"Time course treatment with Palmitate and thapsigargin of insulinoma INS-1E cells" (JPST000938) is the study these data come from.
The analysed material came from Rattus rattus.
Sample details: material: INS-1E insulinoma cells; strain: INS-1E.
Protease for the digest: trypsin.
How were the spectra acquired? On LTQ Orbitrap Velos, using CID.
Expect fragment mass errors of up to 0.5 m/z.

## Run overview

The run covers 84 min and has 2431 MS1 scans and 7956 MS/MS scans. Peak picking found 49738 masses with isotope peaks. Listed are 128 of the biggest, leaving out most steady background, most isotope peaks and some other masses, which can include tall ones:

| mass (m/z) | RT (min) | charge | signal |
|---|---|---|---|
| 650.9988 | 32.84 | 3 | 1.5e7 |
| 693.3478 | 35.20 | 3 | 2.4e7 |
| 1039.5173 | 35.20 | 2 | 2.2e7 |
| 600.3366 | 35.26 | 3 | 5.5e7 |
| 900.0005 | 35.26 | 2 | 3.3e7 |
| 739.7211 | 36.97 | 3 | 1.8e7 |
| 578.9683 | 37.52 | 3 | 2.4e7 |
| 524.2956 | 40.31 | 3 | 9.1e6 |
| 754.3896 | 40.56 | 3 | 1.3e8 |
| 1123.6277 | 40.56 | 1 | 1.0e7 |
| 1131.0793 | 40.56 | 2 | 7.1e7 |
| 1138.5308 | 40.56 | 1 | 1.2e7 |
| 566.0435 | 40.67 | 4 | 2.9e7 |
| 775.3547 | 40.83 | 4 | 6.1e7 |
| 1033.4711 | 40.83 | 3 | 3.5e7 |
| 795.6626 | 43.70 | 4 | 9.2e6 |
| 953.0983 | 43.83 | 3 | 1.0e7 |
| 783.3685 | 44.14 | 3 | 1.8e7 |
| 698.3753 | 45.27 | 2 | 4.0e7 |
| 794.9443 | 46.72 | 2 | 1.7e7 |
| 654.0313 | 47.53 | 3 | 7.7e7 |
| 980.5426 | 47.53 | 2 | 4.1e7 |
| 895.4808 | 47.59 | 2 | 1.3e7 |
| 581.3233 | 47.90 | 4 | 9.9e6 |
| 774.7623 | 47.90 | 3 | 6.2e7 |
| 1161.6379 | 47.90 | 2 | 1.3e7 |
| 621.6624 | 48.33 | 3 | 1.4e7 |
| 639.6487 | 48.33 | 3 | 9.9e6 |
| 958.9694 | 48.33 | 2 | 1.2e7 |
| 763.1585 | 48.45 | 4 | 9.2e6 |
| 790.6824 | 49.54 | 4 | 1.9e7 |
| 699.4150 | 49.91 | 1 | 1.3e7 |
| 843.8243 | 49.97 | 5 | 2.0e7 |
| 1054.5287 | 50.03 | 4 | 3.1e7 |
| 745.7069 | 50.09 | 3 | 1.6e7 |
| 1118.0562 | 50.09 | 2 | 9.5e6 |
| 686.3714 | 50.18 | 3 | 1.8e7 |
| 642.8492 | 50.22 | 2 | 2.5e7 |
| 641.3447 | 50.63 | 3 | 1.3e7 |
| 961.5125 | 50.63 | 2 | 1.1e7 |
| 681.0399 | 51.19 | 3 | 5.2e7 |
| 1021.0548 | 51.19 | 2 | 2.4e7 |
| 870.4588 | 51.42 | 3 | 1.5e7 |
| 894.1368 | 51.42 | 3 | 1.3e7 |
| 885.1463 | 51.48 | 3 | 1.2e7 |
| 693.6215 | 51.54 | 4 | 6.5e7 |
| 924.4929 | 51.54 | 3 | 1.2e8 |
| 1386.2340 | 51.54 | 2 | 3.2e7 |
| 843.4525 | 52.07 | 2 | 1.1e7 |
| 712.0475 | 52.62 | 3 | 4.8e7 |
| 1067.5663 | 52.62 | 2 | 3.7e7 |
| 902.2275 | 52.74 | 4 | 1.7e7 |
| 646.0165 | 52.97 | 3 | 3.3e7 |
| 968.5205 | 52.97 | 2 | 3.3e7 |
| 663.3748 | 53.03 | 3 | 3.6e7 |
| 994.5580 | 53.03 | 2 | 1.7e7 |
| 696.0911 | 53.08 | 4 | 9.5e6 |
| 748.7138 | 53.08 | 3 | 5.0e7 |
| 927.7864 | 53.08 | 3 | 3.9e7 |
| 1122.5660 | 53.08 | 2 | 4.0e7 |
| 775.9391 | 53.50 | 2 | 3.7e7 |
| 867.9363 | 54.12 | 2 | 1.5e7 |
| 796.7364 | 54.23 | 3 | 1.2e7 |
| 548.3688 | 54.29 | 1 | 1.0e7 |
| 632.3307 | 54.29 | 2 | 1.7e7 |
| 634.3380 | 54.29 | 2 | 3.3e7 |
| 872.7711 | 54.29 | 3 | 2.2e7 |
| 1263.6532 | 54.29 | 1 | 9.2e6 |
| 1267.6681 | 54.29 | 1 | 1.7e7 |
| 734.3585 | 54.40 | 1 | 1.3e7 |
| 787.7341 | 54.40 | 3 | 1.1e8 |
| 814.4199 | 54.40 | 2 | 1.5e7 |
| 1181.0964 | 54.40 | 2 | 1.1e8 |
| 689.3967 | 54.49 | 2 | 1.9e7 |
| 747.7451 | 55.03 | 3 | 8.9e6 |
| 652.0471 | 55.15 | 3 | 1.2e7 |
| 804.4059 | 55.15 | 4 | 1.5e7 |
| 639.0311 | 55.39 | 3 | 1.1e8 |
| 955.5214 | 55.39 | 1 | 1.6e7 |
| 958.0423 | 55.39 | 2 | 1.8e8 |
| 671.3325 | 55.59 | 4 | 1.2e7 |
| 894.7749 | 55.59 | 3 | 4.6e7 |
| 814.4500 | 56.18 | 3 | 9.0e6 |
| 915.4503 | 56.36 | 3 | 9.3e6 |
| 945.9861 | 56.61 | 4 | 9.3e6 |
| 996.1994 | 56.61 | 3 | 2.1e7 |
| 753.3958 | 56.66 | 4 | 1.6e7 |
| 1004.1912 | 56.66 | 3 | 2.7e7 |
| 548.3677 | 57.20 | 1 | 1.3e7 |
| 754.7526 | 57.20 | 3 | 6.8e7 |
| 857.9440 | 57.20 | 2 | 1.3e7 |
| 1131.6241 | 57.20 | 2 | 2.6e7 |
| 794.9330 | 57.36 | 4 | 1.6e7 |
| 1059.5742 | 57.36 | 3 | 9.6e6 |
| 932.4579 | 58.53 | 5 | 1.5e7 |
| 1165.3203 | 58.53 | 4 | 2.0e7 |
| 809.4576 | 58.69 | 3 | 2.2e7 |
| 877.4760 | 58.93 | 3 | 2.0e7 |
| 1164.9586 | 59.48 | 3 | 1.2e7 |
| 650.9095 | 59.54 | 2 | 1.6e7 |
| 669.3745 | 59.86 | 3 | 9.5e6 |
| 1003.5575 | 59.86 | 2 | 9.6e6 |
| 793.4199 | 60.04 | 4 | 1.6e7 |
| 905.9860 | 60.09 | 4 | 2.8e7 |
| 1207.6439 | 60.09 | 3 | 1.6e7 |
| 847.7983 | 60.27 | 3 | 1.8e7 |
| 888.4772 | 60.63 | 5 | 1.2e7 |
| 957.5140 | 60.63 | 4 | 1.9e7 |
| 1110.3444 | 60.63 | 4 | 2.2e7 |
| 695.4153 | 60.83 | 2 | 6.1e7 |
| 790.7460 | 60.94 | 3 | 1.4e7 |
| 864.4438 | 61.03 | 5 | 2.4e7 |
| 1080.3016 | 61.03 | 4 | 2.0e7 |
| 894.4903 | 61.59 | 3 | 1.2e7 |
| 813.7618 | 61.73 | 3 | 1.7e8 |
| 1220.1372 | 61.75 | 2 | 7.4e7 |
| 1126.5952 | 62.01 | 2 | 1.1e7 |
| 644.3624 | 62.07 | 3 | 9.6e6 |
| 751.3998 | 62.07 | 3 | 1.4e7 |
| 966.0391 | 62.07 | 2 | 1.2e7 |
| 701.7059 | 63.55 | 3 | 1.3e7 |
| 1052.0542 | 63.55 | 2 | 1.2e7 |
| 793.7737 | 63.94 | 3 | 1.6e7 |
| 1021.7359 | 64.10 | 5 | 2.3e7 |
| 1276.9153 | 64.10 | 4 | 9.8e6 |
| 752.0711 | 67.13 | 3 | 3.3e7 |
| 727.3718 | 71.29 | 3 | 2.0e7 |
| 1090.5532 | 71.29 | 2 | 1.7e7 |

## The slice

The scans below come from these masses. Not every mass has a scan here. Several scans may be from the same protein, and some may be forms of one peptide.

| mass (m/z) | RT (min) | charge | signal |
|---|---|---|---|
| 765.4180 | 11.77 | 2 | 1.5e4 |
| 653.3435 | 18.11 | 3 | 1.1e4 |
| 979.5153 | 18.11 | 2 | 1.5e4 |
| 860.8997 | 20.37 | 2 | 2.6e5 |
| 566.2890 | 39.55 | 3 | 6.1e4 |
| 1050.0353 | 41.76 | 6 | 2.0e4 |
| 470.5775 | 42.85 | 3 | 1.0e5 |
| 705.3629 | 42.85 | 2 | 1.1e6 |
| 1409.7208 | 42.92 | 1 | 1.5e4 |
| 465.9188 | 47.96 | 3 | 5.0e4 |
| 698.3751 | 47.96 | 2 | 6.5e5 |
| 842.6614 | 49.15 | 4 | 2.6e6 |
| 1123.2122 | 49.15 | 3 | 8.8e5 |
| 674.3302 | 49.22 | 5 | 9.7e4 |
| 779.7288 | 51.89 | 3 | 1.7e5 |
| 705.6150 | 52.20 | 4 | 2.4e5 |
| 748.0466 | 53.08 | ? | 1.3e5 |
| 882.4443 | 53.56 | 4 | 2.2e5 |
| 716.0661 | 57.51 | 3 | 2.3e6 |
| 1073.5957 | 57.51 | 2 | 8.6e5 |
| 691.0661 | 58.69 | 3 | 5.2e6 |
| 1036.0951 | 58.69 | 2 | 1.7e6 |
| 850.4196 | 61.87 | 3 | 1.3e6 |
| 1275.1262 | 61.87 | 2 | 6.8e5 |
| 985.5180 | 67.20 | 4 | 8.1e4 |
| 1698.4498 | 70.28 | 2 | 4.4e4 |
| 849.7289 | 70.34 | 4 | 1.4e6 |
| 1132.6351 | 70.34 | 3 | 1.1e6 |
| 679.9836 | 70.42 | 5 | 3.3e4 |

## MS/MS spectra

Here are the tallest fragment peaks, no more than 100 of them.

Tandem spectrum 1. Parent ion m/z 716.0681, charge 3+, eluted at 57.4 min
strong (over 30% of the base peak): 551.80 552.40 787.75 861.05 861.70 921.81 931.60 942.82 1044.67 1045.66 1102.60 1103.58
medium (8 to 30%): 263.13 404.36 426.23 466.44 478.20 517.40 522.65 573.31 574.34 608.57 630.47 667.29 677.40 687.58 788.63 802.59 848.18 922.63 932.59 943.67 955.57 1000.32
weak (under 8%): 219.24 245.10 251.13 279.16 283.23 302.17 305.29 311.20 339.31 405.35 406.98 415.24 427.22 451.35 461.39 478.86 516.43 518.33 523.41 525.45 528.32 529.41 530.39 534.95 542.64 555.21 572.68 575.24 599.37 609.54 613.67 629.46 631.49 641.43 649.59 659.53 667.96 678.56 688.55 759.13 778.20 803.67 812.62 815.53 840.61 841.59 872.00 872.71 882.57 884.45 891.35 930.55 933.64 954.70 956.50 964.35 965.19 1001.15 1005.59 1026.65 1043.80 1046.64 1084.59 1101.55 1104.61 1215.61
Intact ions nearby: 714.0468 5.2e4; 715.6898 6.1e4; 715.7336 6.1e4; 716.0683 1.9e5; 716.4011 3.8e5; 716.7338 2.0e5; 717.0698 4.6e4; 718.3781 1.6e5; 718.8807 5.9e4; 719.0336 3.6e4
Identified fragments:
* 263.13 = y2 +DE
* 426.23 = y3 +Y
* 573.31 = y4 +F
* 1005.59 = y5 +K[iTRAQ8plex]
* 1102.60 = y6 +P
* 551.80 = y6^2
* 1215.61 = y7 +L
* 608.57 = y7^2
* 815.53 = y11^2
* 872.00 = y12^2 +I
* 404.36 = b1 +[iTRAQ8plex]-V
* 517.40 = b2 +I
* 630.47 = b3 +L
* 687.58 = b4 +G
* 802.59 = b5 +D
* 931.60 = b6 +E
* 466.44 = b6^2
* 1044.67 = b7 +L
* 787.75 = b9^2 +PK[iTRAQ8plex]
* 861.05 = b10^2 +F
* 942.82 = b11^2 +Y
* 1000.32 = b12^2 +D
* 245.10 = y2-H2O
* 555.21 = y4-H2O
* 1026.65 = b7-H2O
* 405.35 = b1+i
* 427.22 = y3+i
* 518.33 = b2+i
* 574.34 = y4+i
* 631.49 = b3+i
* 688.55 = b4+i
* 803.67 = b5+i
* 932.59 = b6+i
* 1045.66 = b7+i
* 1103.58 = y6+i
ID: [iTRAQ8plex]-VILGDELPK[iTRAQ8plex]FYDE
Assignment confidence: 99%
Other possibilities: none found
From: Proteasome subunit beta type-9 (Psmb9, P28077, Rattus norvegicus)

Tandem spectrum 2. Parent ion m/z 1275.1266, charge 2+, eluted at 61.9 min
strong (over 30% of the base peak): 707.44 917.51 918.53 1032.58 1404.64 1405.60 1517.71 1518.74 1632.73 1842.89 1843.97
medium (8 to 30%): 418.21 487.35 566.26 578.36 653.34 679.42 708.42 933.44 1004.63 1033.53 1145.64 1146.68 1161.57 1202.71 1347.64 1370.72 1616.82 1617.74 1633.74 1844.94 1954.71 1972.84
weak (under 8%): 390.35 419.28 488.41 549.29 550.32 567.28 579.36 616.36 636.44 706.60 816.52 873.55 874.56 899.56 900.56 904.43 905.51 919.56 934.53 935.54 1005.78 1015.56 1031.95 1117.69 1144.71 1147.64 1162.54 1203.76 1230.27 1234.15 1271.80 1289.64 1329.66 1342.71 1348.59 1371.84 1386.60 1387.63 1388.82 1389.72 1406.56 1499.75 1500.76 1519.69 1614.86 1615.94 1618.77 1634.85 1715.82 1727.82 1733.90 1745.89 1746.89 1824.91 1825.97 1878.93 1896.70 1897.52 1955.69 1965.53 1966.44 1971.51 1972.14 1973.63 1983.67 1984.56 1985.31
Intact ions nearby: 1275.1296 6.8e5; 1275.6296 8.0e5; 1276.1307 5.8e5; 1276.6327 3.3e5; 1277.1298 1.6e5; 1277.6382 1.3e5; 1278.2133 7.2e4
Identified fragments:
* 566.26 = y4
* 653.34 = y5 +S
* 816.52 = y6 +Y
* 917.51 = y7 +T
* 1161.57 = y9 +ED
* 1347.64 = y11 +SV
* 1404.64 = y12 +G
* 1517.71 = y13 +L
* 1616.82 = y14 +V
* 1745.89 = y15 +E
* 873.55 = y15^2
* 1842.89 = y16 +P
* 418.21 = b1 +[iTRAQ8plex]-L
* 578.36 = b2 +C[Carbamidomethyl]
* 707.44 = b3 +E
* 933.44 = b5 +PE
* 1145.64 = b7 +VL
* 1202.71 = b8 +G
* 1289.64 = b9 +S
* 1632.73 = b12 +VED
* 1733.90 = b13 +T
* 549.29 = y4-NH3
* 1329.66 = y11-H2O
* 1386.60 = y12-H2O
* 1387.63 = y12-NH3
* 1727.82 = y15-H2O
* 1824.91 = y16-H2O
* 1271.80 = b9-H2O
* 1370.72 = b10-H2O
* 1614.86 = b12-H2O
* 1715.82 = b13-H2O
* 1878.93 = b14-H2O
* 390.35 = a1
* 550.32 = a2
* 679.42 = a3
* 905.51 = a5
* 1004.63 = a6
* 1117.69 = a7
* 1032.58 = b6 or y8
* 419.28 = b1+i
* 567.28 = y4+i
* 579.36 = b2+i
* 708.42 = b3+i
* 918.53 = y7+i
* 934.53 = b5+i
* 1146.68 = b7+i
* 1162.54 = y9+i
* 1203.76 = b8+i
* 1348.59 = y11+i
* 1371.84 = b10-H2O+i
* 1405.60 = y12+i
* 1518.74 = y13+i
* 1615.94 = b12-H2O+i
* 1617.74 = y14+i
* 1633.74 = b12+i
* 1843.97 = y16+i
ID: [iTRAQ8plex]-LC[Carbamidomethyl]EPEVLGSVEDTYSPFFR
Assignment confidence: 99%
Other possibilities: none found
From: Zinc finger CCCH domain-containing protein 14 (Zc3h14, Q7TMD5, Rattus norvegicus)

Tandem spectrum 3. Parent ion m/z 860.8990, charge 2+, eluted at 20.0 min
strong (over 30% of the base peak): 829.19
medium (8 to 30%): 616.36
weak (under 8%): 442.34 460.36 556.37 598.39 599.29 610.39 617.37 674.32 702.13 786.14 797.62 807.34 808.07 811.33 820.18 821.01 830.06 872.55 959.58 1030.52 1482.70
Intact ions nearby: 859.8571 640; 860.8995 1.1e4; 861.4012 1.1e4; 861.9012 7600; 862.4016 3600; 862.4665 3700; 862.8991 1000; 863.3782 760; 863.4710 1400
Identified fragments:
* 460.36 = y3 +RER
* 616.36 = y5 +GV
* 702.13 = y14^2
* 674.32 = b6
* 617.37 = y5+i
ID: [Acetyl]-M[Oxidation]EVGQAASGTDGVRER
Assignment confidence: 90%
Other possibilities: none found
From: Sarcoplasmic/endoplasmic reticulum calcium ATPase regulator ARLN (Arln, Q498U0, Rattus norvegicus)

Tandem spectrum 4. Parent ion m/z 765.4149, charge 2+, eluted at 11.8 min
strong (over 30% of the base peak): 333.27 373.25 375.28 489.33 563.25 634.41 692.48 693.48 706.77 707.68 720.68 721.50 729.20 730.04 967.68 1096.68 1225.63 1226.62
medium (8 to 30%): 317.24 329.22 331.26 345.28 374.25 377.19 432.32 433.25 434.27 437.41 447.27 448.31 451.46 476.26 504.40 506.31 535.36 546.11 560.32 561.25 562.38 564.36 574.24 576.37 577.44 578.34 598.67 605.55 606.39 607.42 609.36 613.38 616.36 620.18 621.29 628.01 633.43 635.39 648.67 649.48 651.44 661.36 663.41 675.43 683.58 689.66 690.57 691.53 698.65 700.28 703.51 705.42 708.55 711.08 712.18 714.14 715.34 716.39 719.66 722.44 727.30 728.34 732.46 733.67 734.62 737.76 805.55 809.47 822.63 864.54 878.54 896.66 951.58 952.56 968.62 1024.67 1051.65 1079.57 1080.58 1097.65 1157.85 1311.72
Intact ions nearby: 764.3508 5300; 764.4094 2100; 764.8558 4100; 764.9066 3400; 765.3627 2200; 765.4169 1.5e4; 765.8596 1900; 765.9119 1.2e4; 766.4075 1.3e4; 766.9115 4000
Identified fragments:
* 451.46 = y1 +K[iTRAQ8plex]
* 809.47 = y4 +TEQ
* 896.66 = y5 +S
* 967.68 = y6 +A
* 1096.68 = y7 +E
* 434.27 = b1 +[iTRAQ8plex]-E
* 563.25 = b2 +E
* 634.41 = b3 +A
* 721.50 = b4 +S
* 822.63 = b5 +T
* 951.58 = b6 +E
* 1079.57 = b7 +Q
* 616.36 = b3-H2O
* 703.51 = b4-H2O
* 535.36 = a2
* 606.39 = a3
* 564.36 = b2+i
* 952.56 = b6+i
* 968.62 = y6+i
* 1080.58 = b7+i
* 1097.65 = y7+i
ID: [iTRAQ8plex]-EEASTEQK[iTRAQ8plex]
Assignment confidence: 99%
Other possibilities: none found
From: Solute carrier family 2, facilitated glucose transporter member 2 (Slc2a2, P12336, Rattus norvegicus)

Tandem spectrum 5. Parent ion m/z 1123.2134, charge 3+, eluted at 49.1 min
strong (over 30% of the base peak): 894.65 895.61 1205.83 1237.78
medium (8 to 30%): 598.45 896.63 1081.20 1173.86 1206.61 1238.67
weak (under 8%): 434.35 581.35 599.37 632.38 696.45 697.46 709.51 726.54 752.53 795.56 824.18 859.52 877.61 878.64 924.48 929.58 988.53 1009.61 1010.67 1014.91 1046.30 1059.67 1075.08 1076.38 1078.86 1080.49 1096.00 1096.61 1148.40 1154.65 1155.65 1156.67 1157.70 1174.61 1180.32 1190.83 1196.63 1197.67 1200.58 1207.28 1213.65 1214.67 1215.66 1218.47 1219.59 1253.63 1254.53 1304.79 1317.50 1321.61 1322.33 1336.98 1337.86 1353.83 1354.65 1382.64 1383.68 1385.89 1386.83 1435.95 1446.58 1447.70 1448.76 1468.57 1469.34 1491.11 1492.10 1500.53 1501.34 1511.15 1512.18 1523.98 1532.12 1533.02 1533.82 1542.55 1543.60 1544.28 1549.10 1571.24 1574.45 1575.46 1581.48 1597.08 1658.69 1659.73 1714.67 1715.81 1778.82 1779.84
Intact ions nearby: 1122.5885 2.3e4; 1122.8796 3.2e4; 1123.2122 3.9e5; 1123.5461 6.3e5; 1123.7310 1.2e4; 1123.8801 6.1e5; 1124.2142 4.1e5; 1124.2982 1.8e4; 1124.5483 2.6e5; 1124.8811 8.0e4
Identified fragments:
* 598.45 = y5
* 894.65 = y8 +PAQ
* 1009.61 = y9 +D
* 1213.65 = y11 +GF
* 1336.98 = y20^2
* 434.35 = b1 +[iTRAQ8plex]-E
* 581.35 = b2 +M[Oxidation]
* 696.45 = b3 +D
* 988.53 = b5 +YE
* 1218.47 = b7 +TE
* 1317.50 = b8 +V
* 1446.58 = b9 +E
* 1237.78 = b15^2
* 877.61 = y8-NH3
* 1196.63 = y11-NH3
* 599.37 = y5+i
* 697.46 = b3+i
* 878.64 = y8-NH3+i
* 895.61 = y8+i
* 1010.67 = y9+i
* 1197.67 = y11-NH3+i
* 1214.67 = y11+i
* 1219.59 = b7+i
* 1447.70 = b9+i
ID: [iTRAQ8plex]-EM[Oxidation]DYETEVEM[Oxidation]EK[iTRAQ8plex]GFDPAQPLNVR
Assignment confidence: 99%
Other possibilities: none found
From: Nucleoporin 160 (Nup160, D3ZBL6, Rattus norvegicus)

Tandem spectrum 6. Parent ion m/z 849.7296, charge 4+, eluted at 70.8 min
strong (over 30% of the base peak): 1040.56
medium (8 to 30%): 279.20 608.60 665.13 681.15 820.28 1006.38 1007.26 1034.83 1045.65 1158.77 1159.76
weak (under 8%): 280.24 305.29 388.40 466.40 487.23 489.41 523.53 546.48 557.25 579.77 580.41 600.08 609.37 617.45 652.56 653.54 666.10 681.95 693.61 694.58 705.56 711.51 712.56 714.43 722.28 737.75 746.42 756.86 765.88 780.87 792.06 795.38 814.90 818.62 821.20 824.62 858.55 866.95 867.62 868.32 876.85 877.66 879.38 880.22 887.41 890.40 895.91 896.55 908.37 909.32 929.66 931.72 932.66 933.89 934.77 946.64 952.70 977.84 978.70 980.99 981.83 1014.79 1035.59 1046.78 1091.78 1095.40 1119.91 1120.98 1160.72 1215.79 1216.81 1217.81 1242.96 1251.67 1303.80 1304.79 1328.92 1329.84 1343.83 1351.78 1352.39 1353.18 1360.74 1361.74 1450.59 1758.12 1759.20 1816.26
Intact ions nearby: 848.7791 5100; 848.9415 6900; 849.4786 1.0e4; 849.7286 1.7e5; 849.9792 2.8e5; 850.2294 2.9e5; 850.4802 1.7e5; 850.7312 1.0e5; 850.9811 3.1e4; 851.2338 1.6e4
Identified fragments:
* 279.20 = y2 +PY
* 711.51 = y3 +K[iTRAQ8plex]
* 824.62 = y4 +L
* 820.28 = y12^2
* 1006.38 = y16^2
* 1034.83 = y17^2 +G
* 1119.91 = y19^2 +GI
* 489.41 = b2 +[iTRAQ8plex]-AI
* 705.56 = b4 +TD
* 818.62 = b5 +I
* 931.72 = b6 +I
* 1045.65 = b7 +N
* 1158.77 = b8 +I
* 1215.79 = b9 +G
* 608.60 = b9^2
* 1328.92 = b10 +I
* 665.13 = b10^2
* 1758.12 = b15
* 712.56 = y3+i
* 932.66 = b6+i
* 1046.78 = b7+i
* 1159.76 = b8+i
* 1216.81 = b9+i
* 1329.84 = b10+i
* 1759.20 = b15+i
ID: [iTRAQ8plex]-AITDIINIGIGGSDLGPLM[Oxidation]VTEALK[iTRAQ8plex]PY
Assignment confidence: 90%
Other possibilities: [iTRAQ8plex]-AITDIINIGIGGSDLGP[Oxidation]LMVTEALK[iTRAQ8plex]PY (prob. 10%)
From: Glucose-6-phosphate isomerase (Gpi, Q6P6V0, Rattus norvegicus)

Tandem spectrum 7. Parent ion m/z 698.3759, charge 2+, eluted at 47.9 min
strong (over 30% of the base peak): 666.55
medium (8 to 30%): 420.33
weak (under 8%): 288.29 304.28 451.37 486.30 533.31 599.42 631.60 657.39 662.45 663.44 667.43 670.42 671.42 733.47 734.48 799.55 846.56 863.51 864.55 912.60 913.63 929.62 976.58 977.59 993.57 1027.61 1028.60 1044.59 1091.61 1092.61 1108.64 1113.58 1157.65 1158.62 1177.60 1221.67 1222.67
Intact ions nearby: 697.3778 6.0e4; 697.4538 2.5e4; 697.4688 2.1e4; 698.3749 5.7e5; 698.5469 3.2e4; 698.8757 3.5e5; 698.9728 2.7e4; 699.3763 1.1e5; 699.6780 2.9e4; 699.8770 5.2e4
Identified fragments:
* 734.48 = y6
* 976.58 = y8 +LE
* 420.33 = b1 +[iTRAQ8plex]-D
* 662.45 = b3 +LE
* 733.47 = b4 +A
* 846.56 = b5 +L
* 993.57 = b6 +M[Oxidation]
* 1221.67 = b8 +LD
* 977.59 = y8+i
* 1222.67 = b8+i
ID: [iTRAQ8plex]-DLEALM[Oxidation]LDR
Assignment confidence: 85%
Other possibilities: none found
From: Phosphoglucomutase-1 (Pgm1, P38652, Rattus norvegicus)

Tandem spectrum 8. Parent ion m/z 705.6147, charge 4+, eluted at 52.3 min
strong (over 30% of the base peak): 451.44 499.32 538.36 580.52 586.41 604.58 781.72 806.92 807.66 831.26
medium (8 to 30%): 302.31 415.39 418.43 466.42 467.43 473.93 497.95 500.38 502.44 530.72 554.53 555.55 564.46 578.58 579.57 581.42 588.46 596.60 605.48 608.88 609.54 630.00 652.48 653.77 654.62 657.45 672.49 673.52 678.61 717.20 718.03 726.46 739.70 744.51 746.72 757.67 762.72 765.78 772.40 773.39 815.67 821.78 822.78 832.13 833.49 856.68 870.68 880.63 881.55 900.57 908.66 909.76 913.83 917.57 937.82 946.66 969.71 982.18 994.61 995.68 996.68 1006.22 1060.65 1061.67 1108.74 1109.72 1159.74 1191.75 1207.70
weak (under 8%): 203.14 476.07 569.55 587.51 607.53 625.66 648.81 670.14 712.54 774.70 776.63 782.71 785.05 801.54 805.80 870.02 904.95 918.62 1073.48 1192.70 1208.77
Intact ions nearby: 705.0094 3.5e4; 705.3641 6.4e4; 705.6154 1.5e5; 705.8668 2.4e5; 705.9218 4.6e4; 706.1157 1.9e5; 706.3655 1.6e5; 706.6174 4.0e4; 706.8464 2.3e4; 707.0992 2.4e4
Identified fragments: nothing assigned
ID: no peptide assigned

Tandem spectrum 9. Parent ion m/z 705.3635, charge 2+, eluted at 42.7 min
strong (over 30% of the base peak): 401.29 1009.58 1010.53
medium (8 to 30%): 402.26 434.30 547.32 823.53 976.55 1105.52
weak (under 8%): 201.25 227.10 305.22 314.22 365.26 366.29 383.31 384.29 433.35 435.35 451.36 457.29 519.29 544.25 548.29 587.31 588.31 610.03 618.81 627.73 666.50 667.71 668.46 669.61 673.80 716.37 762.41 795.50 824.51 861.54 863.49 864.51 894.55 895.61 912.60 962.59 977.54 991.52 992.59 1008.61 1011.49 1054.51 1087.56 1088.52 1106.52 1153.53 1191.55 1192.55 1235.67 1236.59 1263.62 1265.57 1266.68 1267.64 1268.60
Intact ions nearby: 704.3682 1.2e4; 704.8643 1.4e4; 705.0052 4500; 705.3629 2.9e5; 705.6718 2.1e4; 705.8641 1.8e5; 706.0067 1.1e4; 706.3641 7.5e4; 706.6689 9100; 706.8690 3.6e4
Identified fragments:
* 401.29 = y3 +PER
* 587.31 = y5 +AD
* 716.37 = y6 +E
* 863.49 = y7 +F
* 976.55 = y8 +L
* 434.30 = b1 +[iTRAQ8plex]-E
* 547.32 = b2 +L
* 823.53 = b4 +FE
* 894.55 = b5 +A
* 1009.58 = b6 +D
* 1235.67 = b8 +PE
* 383.31 = y3-H2O
* 384.29 = y3-NH3
* 991.52 = b6-H2O
* 666.50 = a3
* 402.26 = y3+i
* 435.35 = b1+i
* 548.29 = b2+i
* 588.31 = y5+i
* 824.51 = b4+i
* 864.51 = y7+i
* 895.61 = b5+i
* 977.54 = y8+i
* 992.59 = b6-H2O+i
* 1010.53 = b6+i
ID: [iTRAQ8plex]-ELFEADPER
Assignment confidence: 99%
Other possibilities: none found
From: Glucose-6-phosphate isomerase (Gpi, Q6P6V0, Rattus norvegicus)

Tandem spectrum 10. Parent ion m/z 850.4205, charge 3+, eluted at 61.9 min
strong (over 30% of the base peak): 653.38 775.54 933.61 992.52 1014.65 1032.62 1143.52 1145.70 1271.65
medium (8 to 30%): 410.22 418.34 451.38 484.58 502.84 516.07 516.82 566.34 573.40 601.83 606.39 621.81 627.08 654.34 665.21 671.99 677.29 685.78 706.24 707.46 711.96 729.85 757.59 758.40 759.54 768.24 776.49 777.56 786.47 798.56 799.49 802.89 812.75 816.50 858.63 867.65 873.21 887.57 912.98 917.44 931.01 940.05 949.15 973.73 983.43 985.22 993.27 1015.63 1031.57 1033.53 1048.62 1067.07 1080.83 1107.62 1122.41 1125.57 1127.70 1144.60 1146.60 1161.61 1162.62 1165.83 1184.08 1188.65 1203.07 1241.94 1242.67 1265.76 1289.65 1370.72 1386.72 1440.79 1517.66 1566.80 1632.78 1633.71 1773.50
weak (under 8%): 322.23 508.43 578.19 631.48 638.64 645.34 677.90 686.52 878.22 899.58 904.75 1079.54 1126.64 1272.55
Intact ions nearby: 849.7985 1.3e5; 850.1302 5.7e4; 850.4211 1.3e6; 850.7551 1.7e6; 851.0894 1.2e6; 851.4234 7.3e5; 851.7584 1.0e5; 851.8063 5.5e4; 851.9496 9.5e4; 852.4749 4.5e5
Same neutral mass as scan 2, in a different charge state and at about the same time. Shared peaks include that scan's b1, b5, b7, y4, y5, y6, y7 and y9.
Identified fragments:
* 322.23 = y2 +FR
* 566.34 = y4 +PF
* 653.38 = y5 +S
* 816.50 = y6 +Y
* 917.44 = y7 +T
* 1161.61 = y9 +ED
* 418.34 = b1 +[iTRAQ8plex]-L
* 933.61 = b5
* 1145.70 = b7 +VL
* 645.34 = b9^2 +GS
* 867.65 = b13^2
* 949.15 = b14^2 +Y
* 992.52 = b15^2 +S
* 899.58 = y7-H2O
* 1242.67 = y10-H2O
* 1386.72 = y12-H2O
* 786.47 = b4-H2O
* 1014.65 = b6-H2O
* 1127.70 = b7-H2O
* 858.63 = b13-H2O^2
* 940.05 = b14-H2O^2
* 516.82 = y8^2 or b6^2
* 759.54 = y13^2 or b11^2
* 1032.62 = b6 or y8
* 654.34 = y5+i
* 1015.63 = b6-H2O+i
* 1146.60 = b7+i
* 1162.62 = y9+i
ID: [iTRAQ8plex]-LC[Carbamidomethyl]EPEVLGSVEDTYSPFFR
Assignment confidence: 99%
Other possibilities: none found
From: Zinc finger CCCH domain-containing protein 14 (Zc3h14, Q7TMD5, Rattus norvegicus)

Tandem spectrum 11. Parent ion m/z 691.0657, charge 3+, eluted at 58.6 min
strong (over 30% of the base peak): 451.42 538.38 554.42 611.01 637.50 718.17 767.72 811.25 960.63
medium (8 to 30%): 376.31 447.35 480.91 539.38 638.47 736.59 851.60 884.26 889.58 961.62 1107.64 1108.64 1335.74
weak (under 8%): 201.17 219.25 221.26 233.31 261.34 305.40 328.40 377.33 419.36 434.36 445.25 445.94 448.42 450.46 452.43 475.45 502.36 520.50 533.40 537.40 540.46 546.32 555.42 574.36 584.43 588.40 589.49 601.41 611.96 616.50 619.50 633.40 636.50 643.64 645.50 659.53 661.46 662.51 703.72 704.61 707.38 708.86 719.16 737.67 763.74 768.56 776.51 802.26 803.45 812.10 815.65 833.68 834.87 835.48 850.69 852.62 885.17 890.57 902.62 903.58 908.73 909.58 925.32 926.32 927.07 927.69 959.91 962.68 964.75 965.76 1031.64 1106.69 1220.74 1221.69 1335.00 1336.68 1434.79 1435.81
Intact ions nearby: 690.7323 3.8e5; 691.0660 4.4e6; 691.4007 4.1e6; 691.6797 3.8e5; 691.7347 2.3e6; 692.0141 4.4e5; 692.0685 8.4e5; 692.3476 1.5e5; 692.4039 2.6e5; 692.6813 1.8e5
Identified fragments:
* 451.42 = y1 +K[iTRAQ8plex]
* 538.38 = y2 +S
* 637.50 = y3 +V
* 736.59 = y4 +V
* 851.60 = y5 +D
* 964.75 = y6 +L
* 533.40 = b2 +[iTRAQ8plex]-EV
* 661.46 = b3 +Q
* 776.51 = b4 +D
* 889.58 = b5 +L
* 960.63 = b6 +A
* 480.91 = b6^2
* 1107.64 = b7 +F
* 554.42 = b7^2
* 1220.74 = b8 +L
* 611.01 = b8^2
* 1335.74 = b9 +D
* 1434.79 = b10 +V
* 718.17 = b10^2
* 767.72 = b11^2 +V
* 811.25 = b12^2 +S
* 520.50 = y2-H2O
* 619.50 = y3-H2O
* 452.43 = y1+i
* 539.38 = y2+i
* 638.47 = y3+i
* 662.51 = b3+i
* 737.67 = y4+i
* 852.62 = y5+i
* 890.57 = b5+i
* 961.62 = b6+i
* 965.76 = y6+i
* 1108.64 = b7+i
* 1221.69 = b8+i
* 1336.68 = b9+i
* 1435.81 = b10+i
ID: [iTRAQ8plex]-EVQDLAFLDVVSK[iTRAQ8plex]
Assignment confidence: 99%
Other possibilities: none found
From: Rap1 GTPase-GDP dissociation stimulator 1 (Rap1gds1, A0A0G2K1D2, Rattus norvegicus)

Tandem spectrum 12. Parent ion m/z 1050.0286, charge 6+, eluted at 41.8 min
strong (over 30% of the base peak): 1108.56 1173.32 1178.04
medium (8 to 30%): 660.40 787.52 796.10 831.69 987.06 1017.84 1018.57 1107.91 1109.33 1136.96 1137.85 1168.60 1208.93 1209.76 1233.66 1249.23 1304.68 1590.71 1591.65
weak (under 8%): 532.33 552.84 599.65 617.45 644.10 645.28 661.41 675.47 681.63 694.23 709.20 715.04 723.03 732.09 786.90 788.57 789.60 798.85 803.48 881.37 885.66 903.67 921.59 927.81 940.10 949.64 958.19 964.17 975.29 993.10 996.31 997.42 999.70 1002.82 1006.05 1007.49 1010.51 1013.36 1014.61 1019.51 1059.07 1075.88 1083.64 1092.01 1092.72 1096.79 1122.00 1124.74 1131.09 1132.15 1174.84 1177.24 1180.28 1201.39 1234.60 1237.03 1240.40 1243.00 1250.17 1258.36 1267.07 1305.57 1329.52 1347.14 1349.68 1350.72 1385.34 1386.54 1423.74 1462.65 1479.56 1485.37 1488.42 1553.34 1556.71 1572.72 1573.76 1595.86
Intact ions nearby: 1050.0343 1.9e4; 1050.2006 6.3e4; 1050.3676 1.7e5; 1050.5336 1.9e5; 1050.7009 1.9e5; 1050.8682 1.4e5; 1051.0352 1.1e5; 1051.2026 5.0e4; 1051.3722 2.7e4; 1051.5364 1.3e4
Identified fragments:
* 1136.96 = b16^2
ID: [iTRAQ8plex]-FEIIN[Deamidated]AIYEPTEEEC[Carbamidomethyl]EWK[iTRAQ8plex]PDEEDEVSEELK[iTRAQ8plex]EK[iTRAQ8plex]AMIEDEK[iTRAQ8plex]
Assignment confidence: 20%
Other possibilities: [iTRAQ8plex]-FEIINAIYEPTEEEC[Carbamidomethyl]EWK[iTRAQ8plex]PDEEDEVSEELK[iTRAQ8plex]EK[iTRAQ8plex]AMIEDEK[iTRAQ8plex] at M+1 (prob. 15%)
From: Nucleosome assembly protein 1 like 6 (Nap1l6, D4AEJ0, Rattus norvegicus), if the peptide is right

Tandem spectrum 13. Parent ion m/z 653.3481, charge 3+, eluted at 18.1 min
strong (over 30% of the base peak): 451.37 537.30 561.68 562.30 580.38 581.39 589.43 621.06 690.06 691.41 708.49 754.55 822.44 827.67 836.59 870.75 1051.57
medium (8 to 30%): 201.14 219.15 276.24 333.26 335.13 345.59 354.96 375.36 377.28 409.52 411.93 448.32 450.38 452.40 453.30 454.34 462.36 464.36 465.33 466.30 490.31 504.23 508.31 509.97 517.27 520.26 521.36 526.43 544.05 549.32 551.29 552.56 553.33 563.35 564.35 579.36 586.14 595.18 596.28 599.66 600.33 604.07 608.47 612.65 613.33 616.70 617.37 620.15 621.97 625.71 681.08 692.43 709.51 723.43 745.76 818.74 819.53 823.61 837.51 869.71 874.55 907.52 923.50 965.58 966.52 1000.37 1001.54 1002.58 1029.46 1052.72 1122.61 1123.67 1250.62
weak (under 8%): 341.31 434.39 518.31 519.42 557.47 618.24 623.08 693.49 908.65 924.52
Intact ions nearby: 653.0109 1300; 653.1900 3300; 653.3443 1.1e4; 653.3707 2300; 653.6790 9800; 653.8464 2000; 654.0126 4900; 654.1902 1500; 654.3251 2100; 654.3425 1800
Identified fragments:
* 451.37 = y1 +K[iTRAQ8plex]
* 580.38 = y2 +E
* 708.49 = y3 +Q
* 836.59 = y4 +Q
* 907.52 = y5 +A
* 723.43 = b4
* 822.44 = b5 +V
* 923.50 = b6 +T
* 462.36 = b6^2
* 1051.57 = b7 +Q
* 526.43 = b7^2
* 1122.61 = b8 +A
* 561.68 = b8^2
* 1250.62 = b9 +Q
* 690.06 = b10^2 +Q
* 754.55 = b11^2 +E
* 434.39 = y1-NH3
* 691.41 = y3-NH3
* 819.53 = y4-NH3
* 452.40 = y1+i
* 581.39 = y2+i
* 692.43 = y3-NH3+i
* 709.51 = y3+i
* 823.61 = b5+i
* 837.51 = y4+i
* 908.65 = y5+i
* 924.52 = b6+i
* 1052.72 = b7+i
* 1123.67 = b8+i
ID: [iTRAQ8plex]-TDSDVTQAQQEK[iTRAQ8plex]
Assignment confidence: 99%
Other possibilities: none found
From: Angel homolog 2 (Angel2, F1LT13, Rattus norvegicus)

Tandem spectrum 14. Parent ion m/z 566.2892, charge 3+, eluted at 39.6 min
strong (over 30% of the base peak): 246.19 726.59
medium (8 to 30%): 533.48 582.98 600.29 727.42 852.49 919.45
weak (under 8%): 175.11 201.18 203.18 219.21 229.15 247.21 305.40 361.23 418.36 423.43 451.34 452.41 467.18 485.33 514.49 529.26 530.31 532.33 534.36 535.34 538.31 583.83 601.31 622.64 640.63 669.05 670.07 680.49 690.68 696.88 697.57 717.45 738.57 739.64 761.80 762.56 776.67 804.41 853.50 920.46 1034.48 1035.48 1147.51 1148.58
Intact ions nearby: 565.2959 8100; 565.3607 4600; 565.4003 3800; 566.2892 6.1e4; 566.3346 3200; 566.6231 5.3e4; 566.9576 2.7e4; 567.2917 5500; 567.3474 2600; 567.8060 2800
Identified fragments:
* 175.11 = y1 +R
* 246.19 = y2 +A
* 361.23 = y3 +D
* 423.43 = y8^2
* 582.98 = y11^2 +FGD
* 640.63 = y12^2 +D
* 418.36 = b1 +[iTRAQ8plex]-I
* 533.48 = b2 +D
* 852.49 = b5 +FGD
* 669.05 = b10^2
* 726.59 = b11^2 +D
* 229.15 = y2-NH3
* 1147.51 = y11-NH3
* 534.36 = b2+i
* 853.50 = b5+i
* 1148.58 = y11-NH3+i
ID: [iTRAQ8plex]-IDFGDAARADDAR
Assignment confidence: 99%
Other possibilities: none found
From: Guanine nucleotide-binding protein G(i) subunit alpha-1 (Gnai1, P10824, Rattus norvegicus)

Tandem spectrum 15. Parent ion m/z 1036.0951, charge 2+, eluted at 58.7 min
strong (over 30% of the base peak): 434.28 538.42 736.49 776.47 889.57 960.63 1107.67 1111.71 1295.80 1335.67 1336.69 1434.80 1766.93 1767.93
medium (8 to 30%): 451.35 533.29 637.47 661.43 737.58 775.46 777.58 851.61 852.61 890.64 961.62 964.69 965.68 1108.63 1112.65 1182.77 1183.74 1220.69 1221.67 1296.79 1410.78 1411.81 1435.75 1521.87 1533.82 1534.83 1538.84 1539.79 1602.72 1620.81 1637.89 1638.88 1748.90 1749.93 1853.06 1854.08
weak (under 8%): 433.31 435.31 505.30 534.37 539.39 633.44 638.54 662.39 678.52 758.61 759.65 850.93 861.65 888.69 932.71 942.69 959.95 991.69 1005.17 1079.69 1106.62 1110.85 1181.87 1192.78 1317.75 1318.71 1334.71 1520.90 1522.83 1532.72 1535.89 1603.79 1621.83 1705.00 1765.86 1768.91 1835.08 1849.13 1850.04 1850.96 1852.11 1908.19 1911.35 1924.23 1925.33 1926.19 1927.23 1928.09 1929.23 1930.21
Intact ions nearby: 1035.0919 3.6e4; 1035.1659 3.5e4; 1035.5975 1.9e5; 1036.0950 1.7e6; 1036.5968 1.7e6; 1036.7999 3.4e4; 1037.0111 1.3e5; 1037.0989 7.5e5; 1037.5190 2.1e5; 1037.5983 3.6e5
The same neutral mass as scan 11, at another charge and at about the same time. Recurring here: that scan's b9, b10, y1, y2, y3, y4, y5 and y6.
Identified fragments:
* 451.35 = y1 +K[iTRAQ8plex]
* 538.42 = y2 +S
* 637.47 = y3 +V
* 736.49 = y4 +V
* 851.61 = y5 +D
* 964.69 = y6 +L
* 1111.71 = y7 +F
* 1182.77 = y8 +A
* 1295.80 = y9 +L
* 1410.78 = y10 +D
* 1538.84 = y11 +Q
* 1637.89 = y12 +V
* 434.28 = b1 +[iTRAQ8plex]-E
* 533.29 = b2 +V
* 661.43 = b3 +Q
* 776.47 = b4 +D
* 889.57 = b5 +L
* 960.63 = b6 +A
* 1107.67 = b7 +F
* 1220.69 = b8 +L
* 1335.67 = b9 +D
* 1434.80 = b10 +V
* 1533.82 = b11 +V
* 433.31 = y1-H2O
* 1520.90 = y11-H2O
* 1521.87 = y11-NH3
* 942.69 = b6-H2O
* 1317.75 = b9-H2O
* 505.30 = a2
* 633.44 = a3
* 861.65 = a5
* 1079.69 = a7
* 1192.78 = a8
* 435.31 = b1+i
* 534.37 = b2+i
* 539.39 = y2+i
* 638.54 = y3+i
* 662.39 = b3+i
* 737.58 = y4+i
* 777.58 = b4+i
* 852.61 = y5+i
* 890.64 = b5+i
* 961.62 = b6+i
* 965.68 = y6+i
* 1108.63 = b7+i
* 1112.65 = y7+i
* 1183.74 = y8+i
* 1221.67 = b8+i
* 1296.79 = y9+i
* 1336.69 = b9+i
* 1411.81 = y10+i
* 1435.75 = b10+i
* 1522.83 = y11-NH3+i
* 1534.83 = b11+i
* 1539.79 = y11+i
* 1638.88 = y12+i
ID: [iTRAQ8plex]-EVQDLAFLDVVSK[iTRAQ8plex]
Assignment confidence: 99%
Other possibilities: none found
From: Rap1 GTPase-GDP dissociation stimulator 1 (Rap1gds1, A0A0G2K1D2, Rattus norvegicus)

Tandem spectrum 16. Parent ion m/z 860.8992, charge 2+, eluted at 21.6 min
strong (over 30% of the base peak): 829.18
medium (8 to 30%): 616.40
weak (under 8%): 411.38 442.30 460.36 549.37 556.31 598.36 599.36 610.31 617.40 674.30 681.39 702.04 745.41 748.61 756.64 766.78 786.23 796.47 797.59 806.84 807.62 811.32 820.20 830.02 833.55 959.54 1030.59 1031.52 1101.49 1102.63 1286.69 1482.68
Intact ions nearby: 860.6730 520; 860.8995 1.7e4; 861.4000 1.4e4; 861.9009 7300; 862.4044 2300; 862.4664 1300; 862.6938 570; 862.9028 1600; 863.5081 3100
The same precursor as scan 3, but 2 min later. The peaks in common include that scan's b6, y3, y5 and y14^2.
Identified fragments:
* 460.36 = y3 +RER
* 616.40 = y5 +GV
* 702.04 = y14^2
* 674.30 = b6
* 617.40 = y5+i
ID: [Acetyl]-M[Oxidation]EVGQAASGTDGVRER
Assignment confidence: 90%
Other possibilities: none found
From: Sarcoplasmic/endoplasmic reticulum calcium ATPase regulator ARLN (Arln, Q498U0, Rattus norvegicus)

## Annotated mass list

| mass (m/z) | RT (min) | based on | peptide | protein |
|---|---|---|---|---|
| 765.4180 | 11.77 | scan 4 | [iTRAQ8plex]-EEASTEQK[iTRAQ8plex] | Slc2a2 |
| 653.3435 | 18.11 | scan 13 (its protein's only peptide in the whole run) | [iTRAQ8plex]-TDSDVTQAQQEK[iTRAQ8plex] | Angel2 (rests on one peptide) |
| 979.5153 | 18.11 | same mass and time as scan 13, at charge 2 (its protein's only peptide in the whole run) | [iTRAQ8plex]-TDSDVTQAQQEK[iTRAQ8plex] | Angel2 (rests on one peptide) |
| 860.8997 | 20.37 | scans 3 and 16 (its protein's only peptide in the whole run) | [Acetyl]-M[Oxidation]EVGQAASGTDGVRER | Arln (rests on one peptide) |
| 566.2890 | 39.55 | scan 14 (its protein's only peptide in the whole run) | [iTRAQ8plex]-IDFGDAARADDAR | Gnai1 (rests on one peptide) |
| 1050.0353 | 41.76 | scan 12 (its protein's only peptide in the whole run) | [iTRAQ8plex]-FEIIN[Deamidated]AIYEPTEEEC[Carbamidomethyl]EWK[iTRAQ8plex]PDEEDEVSEELK[iTRAQ8plex]EK[iTRAQ8plex]AMIEDEK[iTRAQ8plex] (only a guess) | Nap1l6, if the peptide is right (rests on one peptide) |
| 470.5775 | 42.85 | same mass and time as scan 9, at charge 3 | [iTRAQ8plex]-ELFEADPER | Gpi |
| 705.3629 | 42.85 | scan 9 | [iTRAQ8plex]-ELFEADPER | Gpi |
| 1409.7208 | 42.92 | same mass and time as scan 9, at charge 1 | [iTRAQ8plex]-ELFEADPER | Gpi |
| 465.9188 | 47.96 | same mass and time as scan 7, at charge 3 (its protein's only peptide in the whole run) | [iTRAQ8plex]-DLEALM[Oxidation]LDR | Pgm1 (rests on one peptide) |
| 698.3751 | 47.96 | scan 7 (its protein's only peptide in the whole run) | [iTRAQ8plex]-DLEALM[Oxidation]LDR | Pgm1 (rests on one peptide) |
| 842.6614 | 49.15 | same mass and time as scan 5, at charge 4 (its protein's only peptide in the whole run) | [iTRAQ8plex]-EM[Oxidation]DYETEVEM[Oxidation]EK[iTRAQ8plex]GFDPAQPLNVR | Nup160 (rests on one peptide) |
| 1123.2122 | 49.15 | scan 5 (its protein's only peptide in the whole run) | [iTRAQ8plex]-EM[Oxidation]DYETEVEM[Oxidation]EK[iTRAQ8plex]GFDPAQPLNVR | Nup160 (rests on one peptide) |
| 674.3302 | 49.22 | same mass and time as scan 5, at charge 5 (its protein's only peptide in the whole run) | [iTRAQ8plex]-EM[Oxidation]DYETEVEM[Oxidation]EK[iTRAQ8plex]GFDPAQPLNVR | Nup160 (rests on one peptide) |
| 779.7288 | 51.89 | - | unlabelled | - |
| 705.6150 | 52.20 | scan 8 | unlabelled | - |
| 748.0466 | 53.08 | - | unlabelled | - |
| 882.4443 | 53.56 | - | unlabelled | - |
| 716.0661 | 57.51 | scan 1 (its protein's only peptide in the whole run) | [iTRAQ8plex]-VILGDELPK[iTRAQ8plex]FYDE | Psmb9 (rests on one peptide) |
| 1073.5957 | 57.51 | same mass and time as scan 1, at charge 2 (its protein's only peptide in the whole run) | [iTRAQ8plex]-VILGDELPK[iTRAQ8plex]FYDE | Psmb9 (rests on one peptide) |
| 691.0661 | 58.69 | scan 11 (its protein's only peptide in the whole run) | [iTRAQ8plex]-EVQDLAFLDVVSK[iTRAQ8plex] | Rap1gds1 (rests on one peptide) |
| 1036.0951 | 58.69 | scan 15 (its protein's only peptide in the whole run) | [iTRAQ8plex]-EVQDLAFLDVVSK[iTRAQ8plex] | Rap1gds1 (rests on one peptide) |
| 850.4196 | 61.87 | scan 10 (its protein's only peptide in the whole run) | [iTRAQ8plex]-LC[Carbamidomethyl]EPEVLGSVEDTYSPFFR | Zc3h14 (rests on one peptide) |
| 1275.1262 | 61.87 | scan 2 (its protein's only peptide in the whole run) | [iTRAQ8plex]-LC[Carbamidomethyl]EPEVLGSVEDTYSPFFR | Zc3h14 (rests on one peptide) |
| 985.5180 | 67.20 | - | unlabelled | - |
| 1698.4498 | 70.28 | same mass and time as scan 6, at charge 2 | [iTRAQ8plex]-AITDIINIGIGGSDLGPLM[Oxidation]VTEALK[iTRAQ8plex]PY (site uncertain) | Gpi |
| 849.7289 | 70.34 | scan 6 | [iTRAQ8plex]-AITDIINIGIGGSDLGPLM[Oxidation]VTEALK[iTRAQ8plex]PY (site uncertain) | Gpi |
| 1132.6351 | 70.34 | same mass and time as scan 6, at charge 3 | [iTRAQ8plex]-AITDIINIGIGGSDLGPLM[Oxidation]VTEALK[iTRAQ8plex]PY (site uncertain) | Gpi |
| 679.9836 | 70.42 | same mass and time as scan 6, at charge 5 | [iTRAQ8plex]-AITDIINIGIGGSDLGPLM[Oxidation]VTEALK[iTRAQ8plex]PY (site uncertain) | Gpi |

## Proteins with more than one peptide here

- Scans 6 and 9: 2 peptides of Glucose-6-phosphate isomerase (Gpi, Q6P6V0, Rattus norvegicus). These scans cover residues 28-36 and 148-174 of its 558 residues.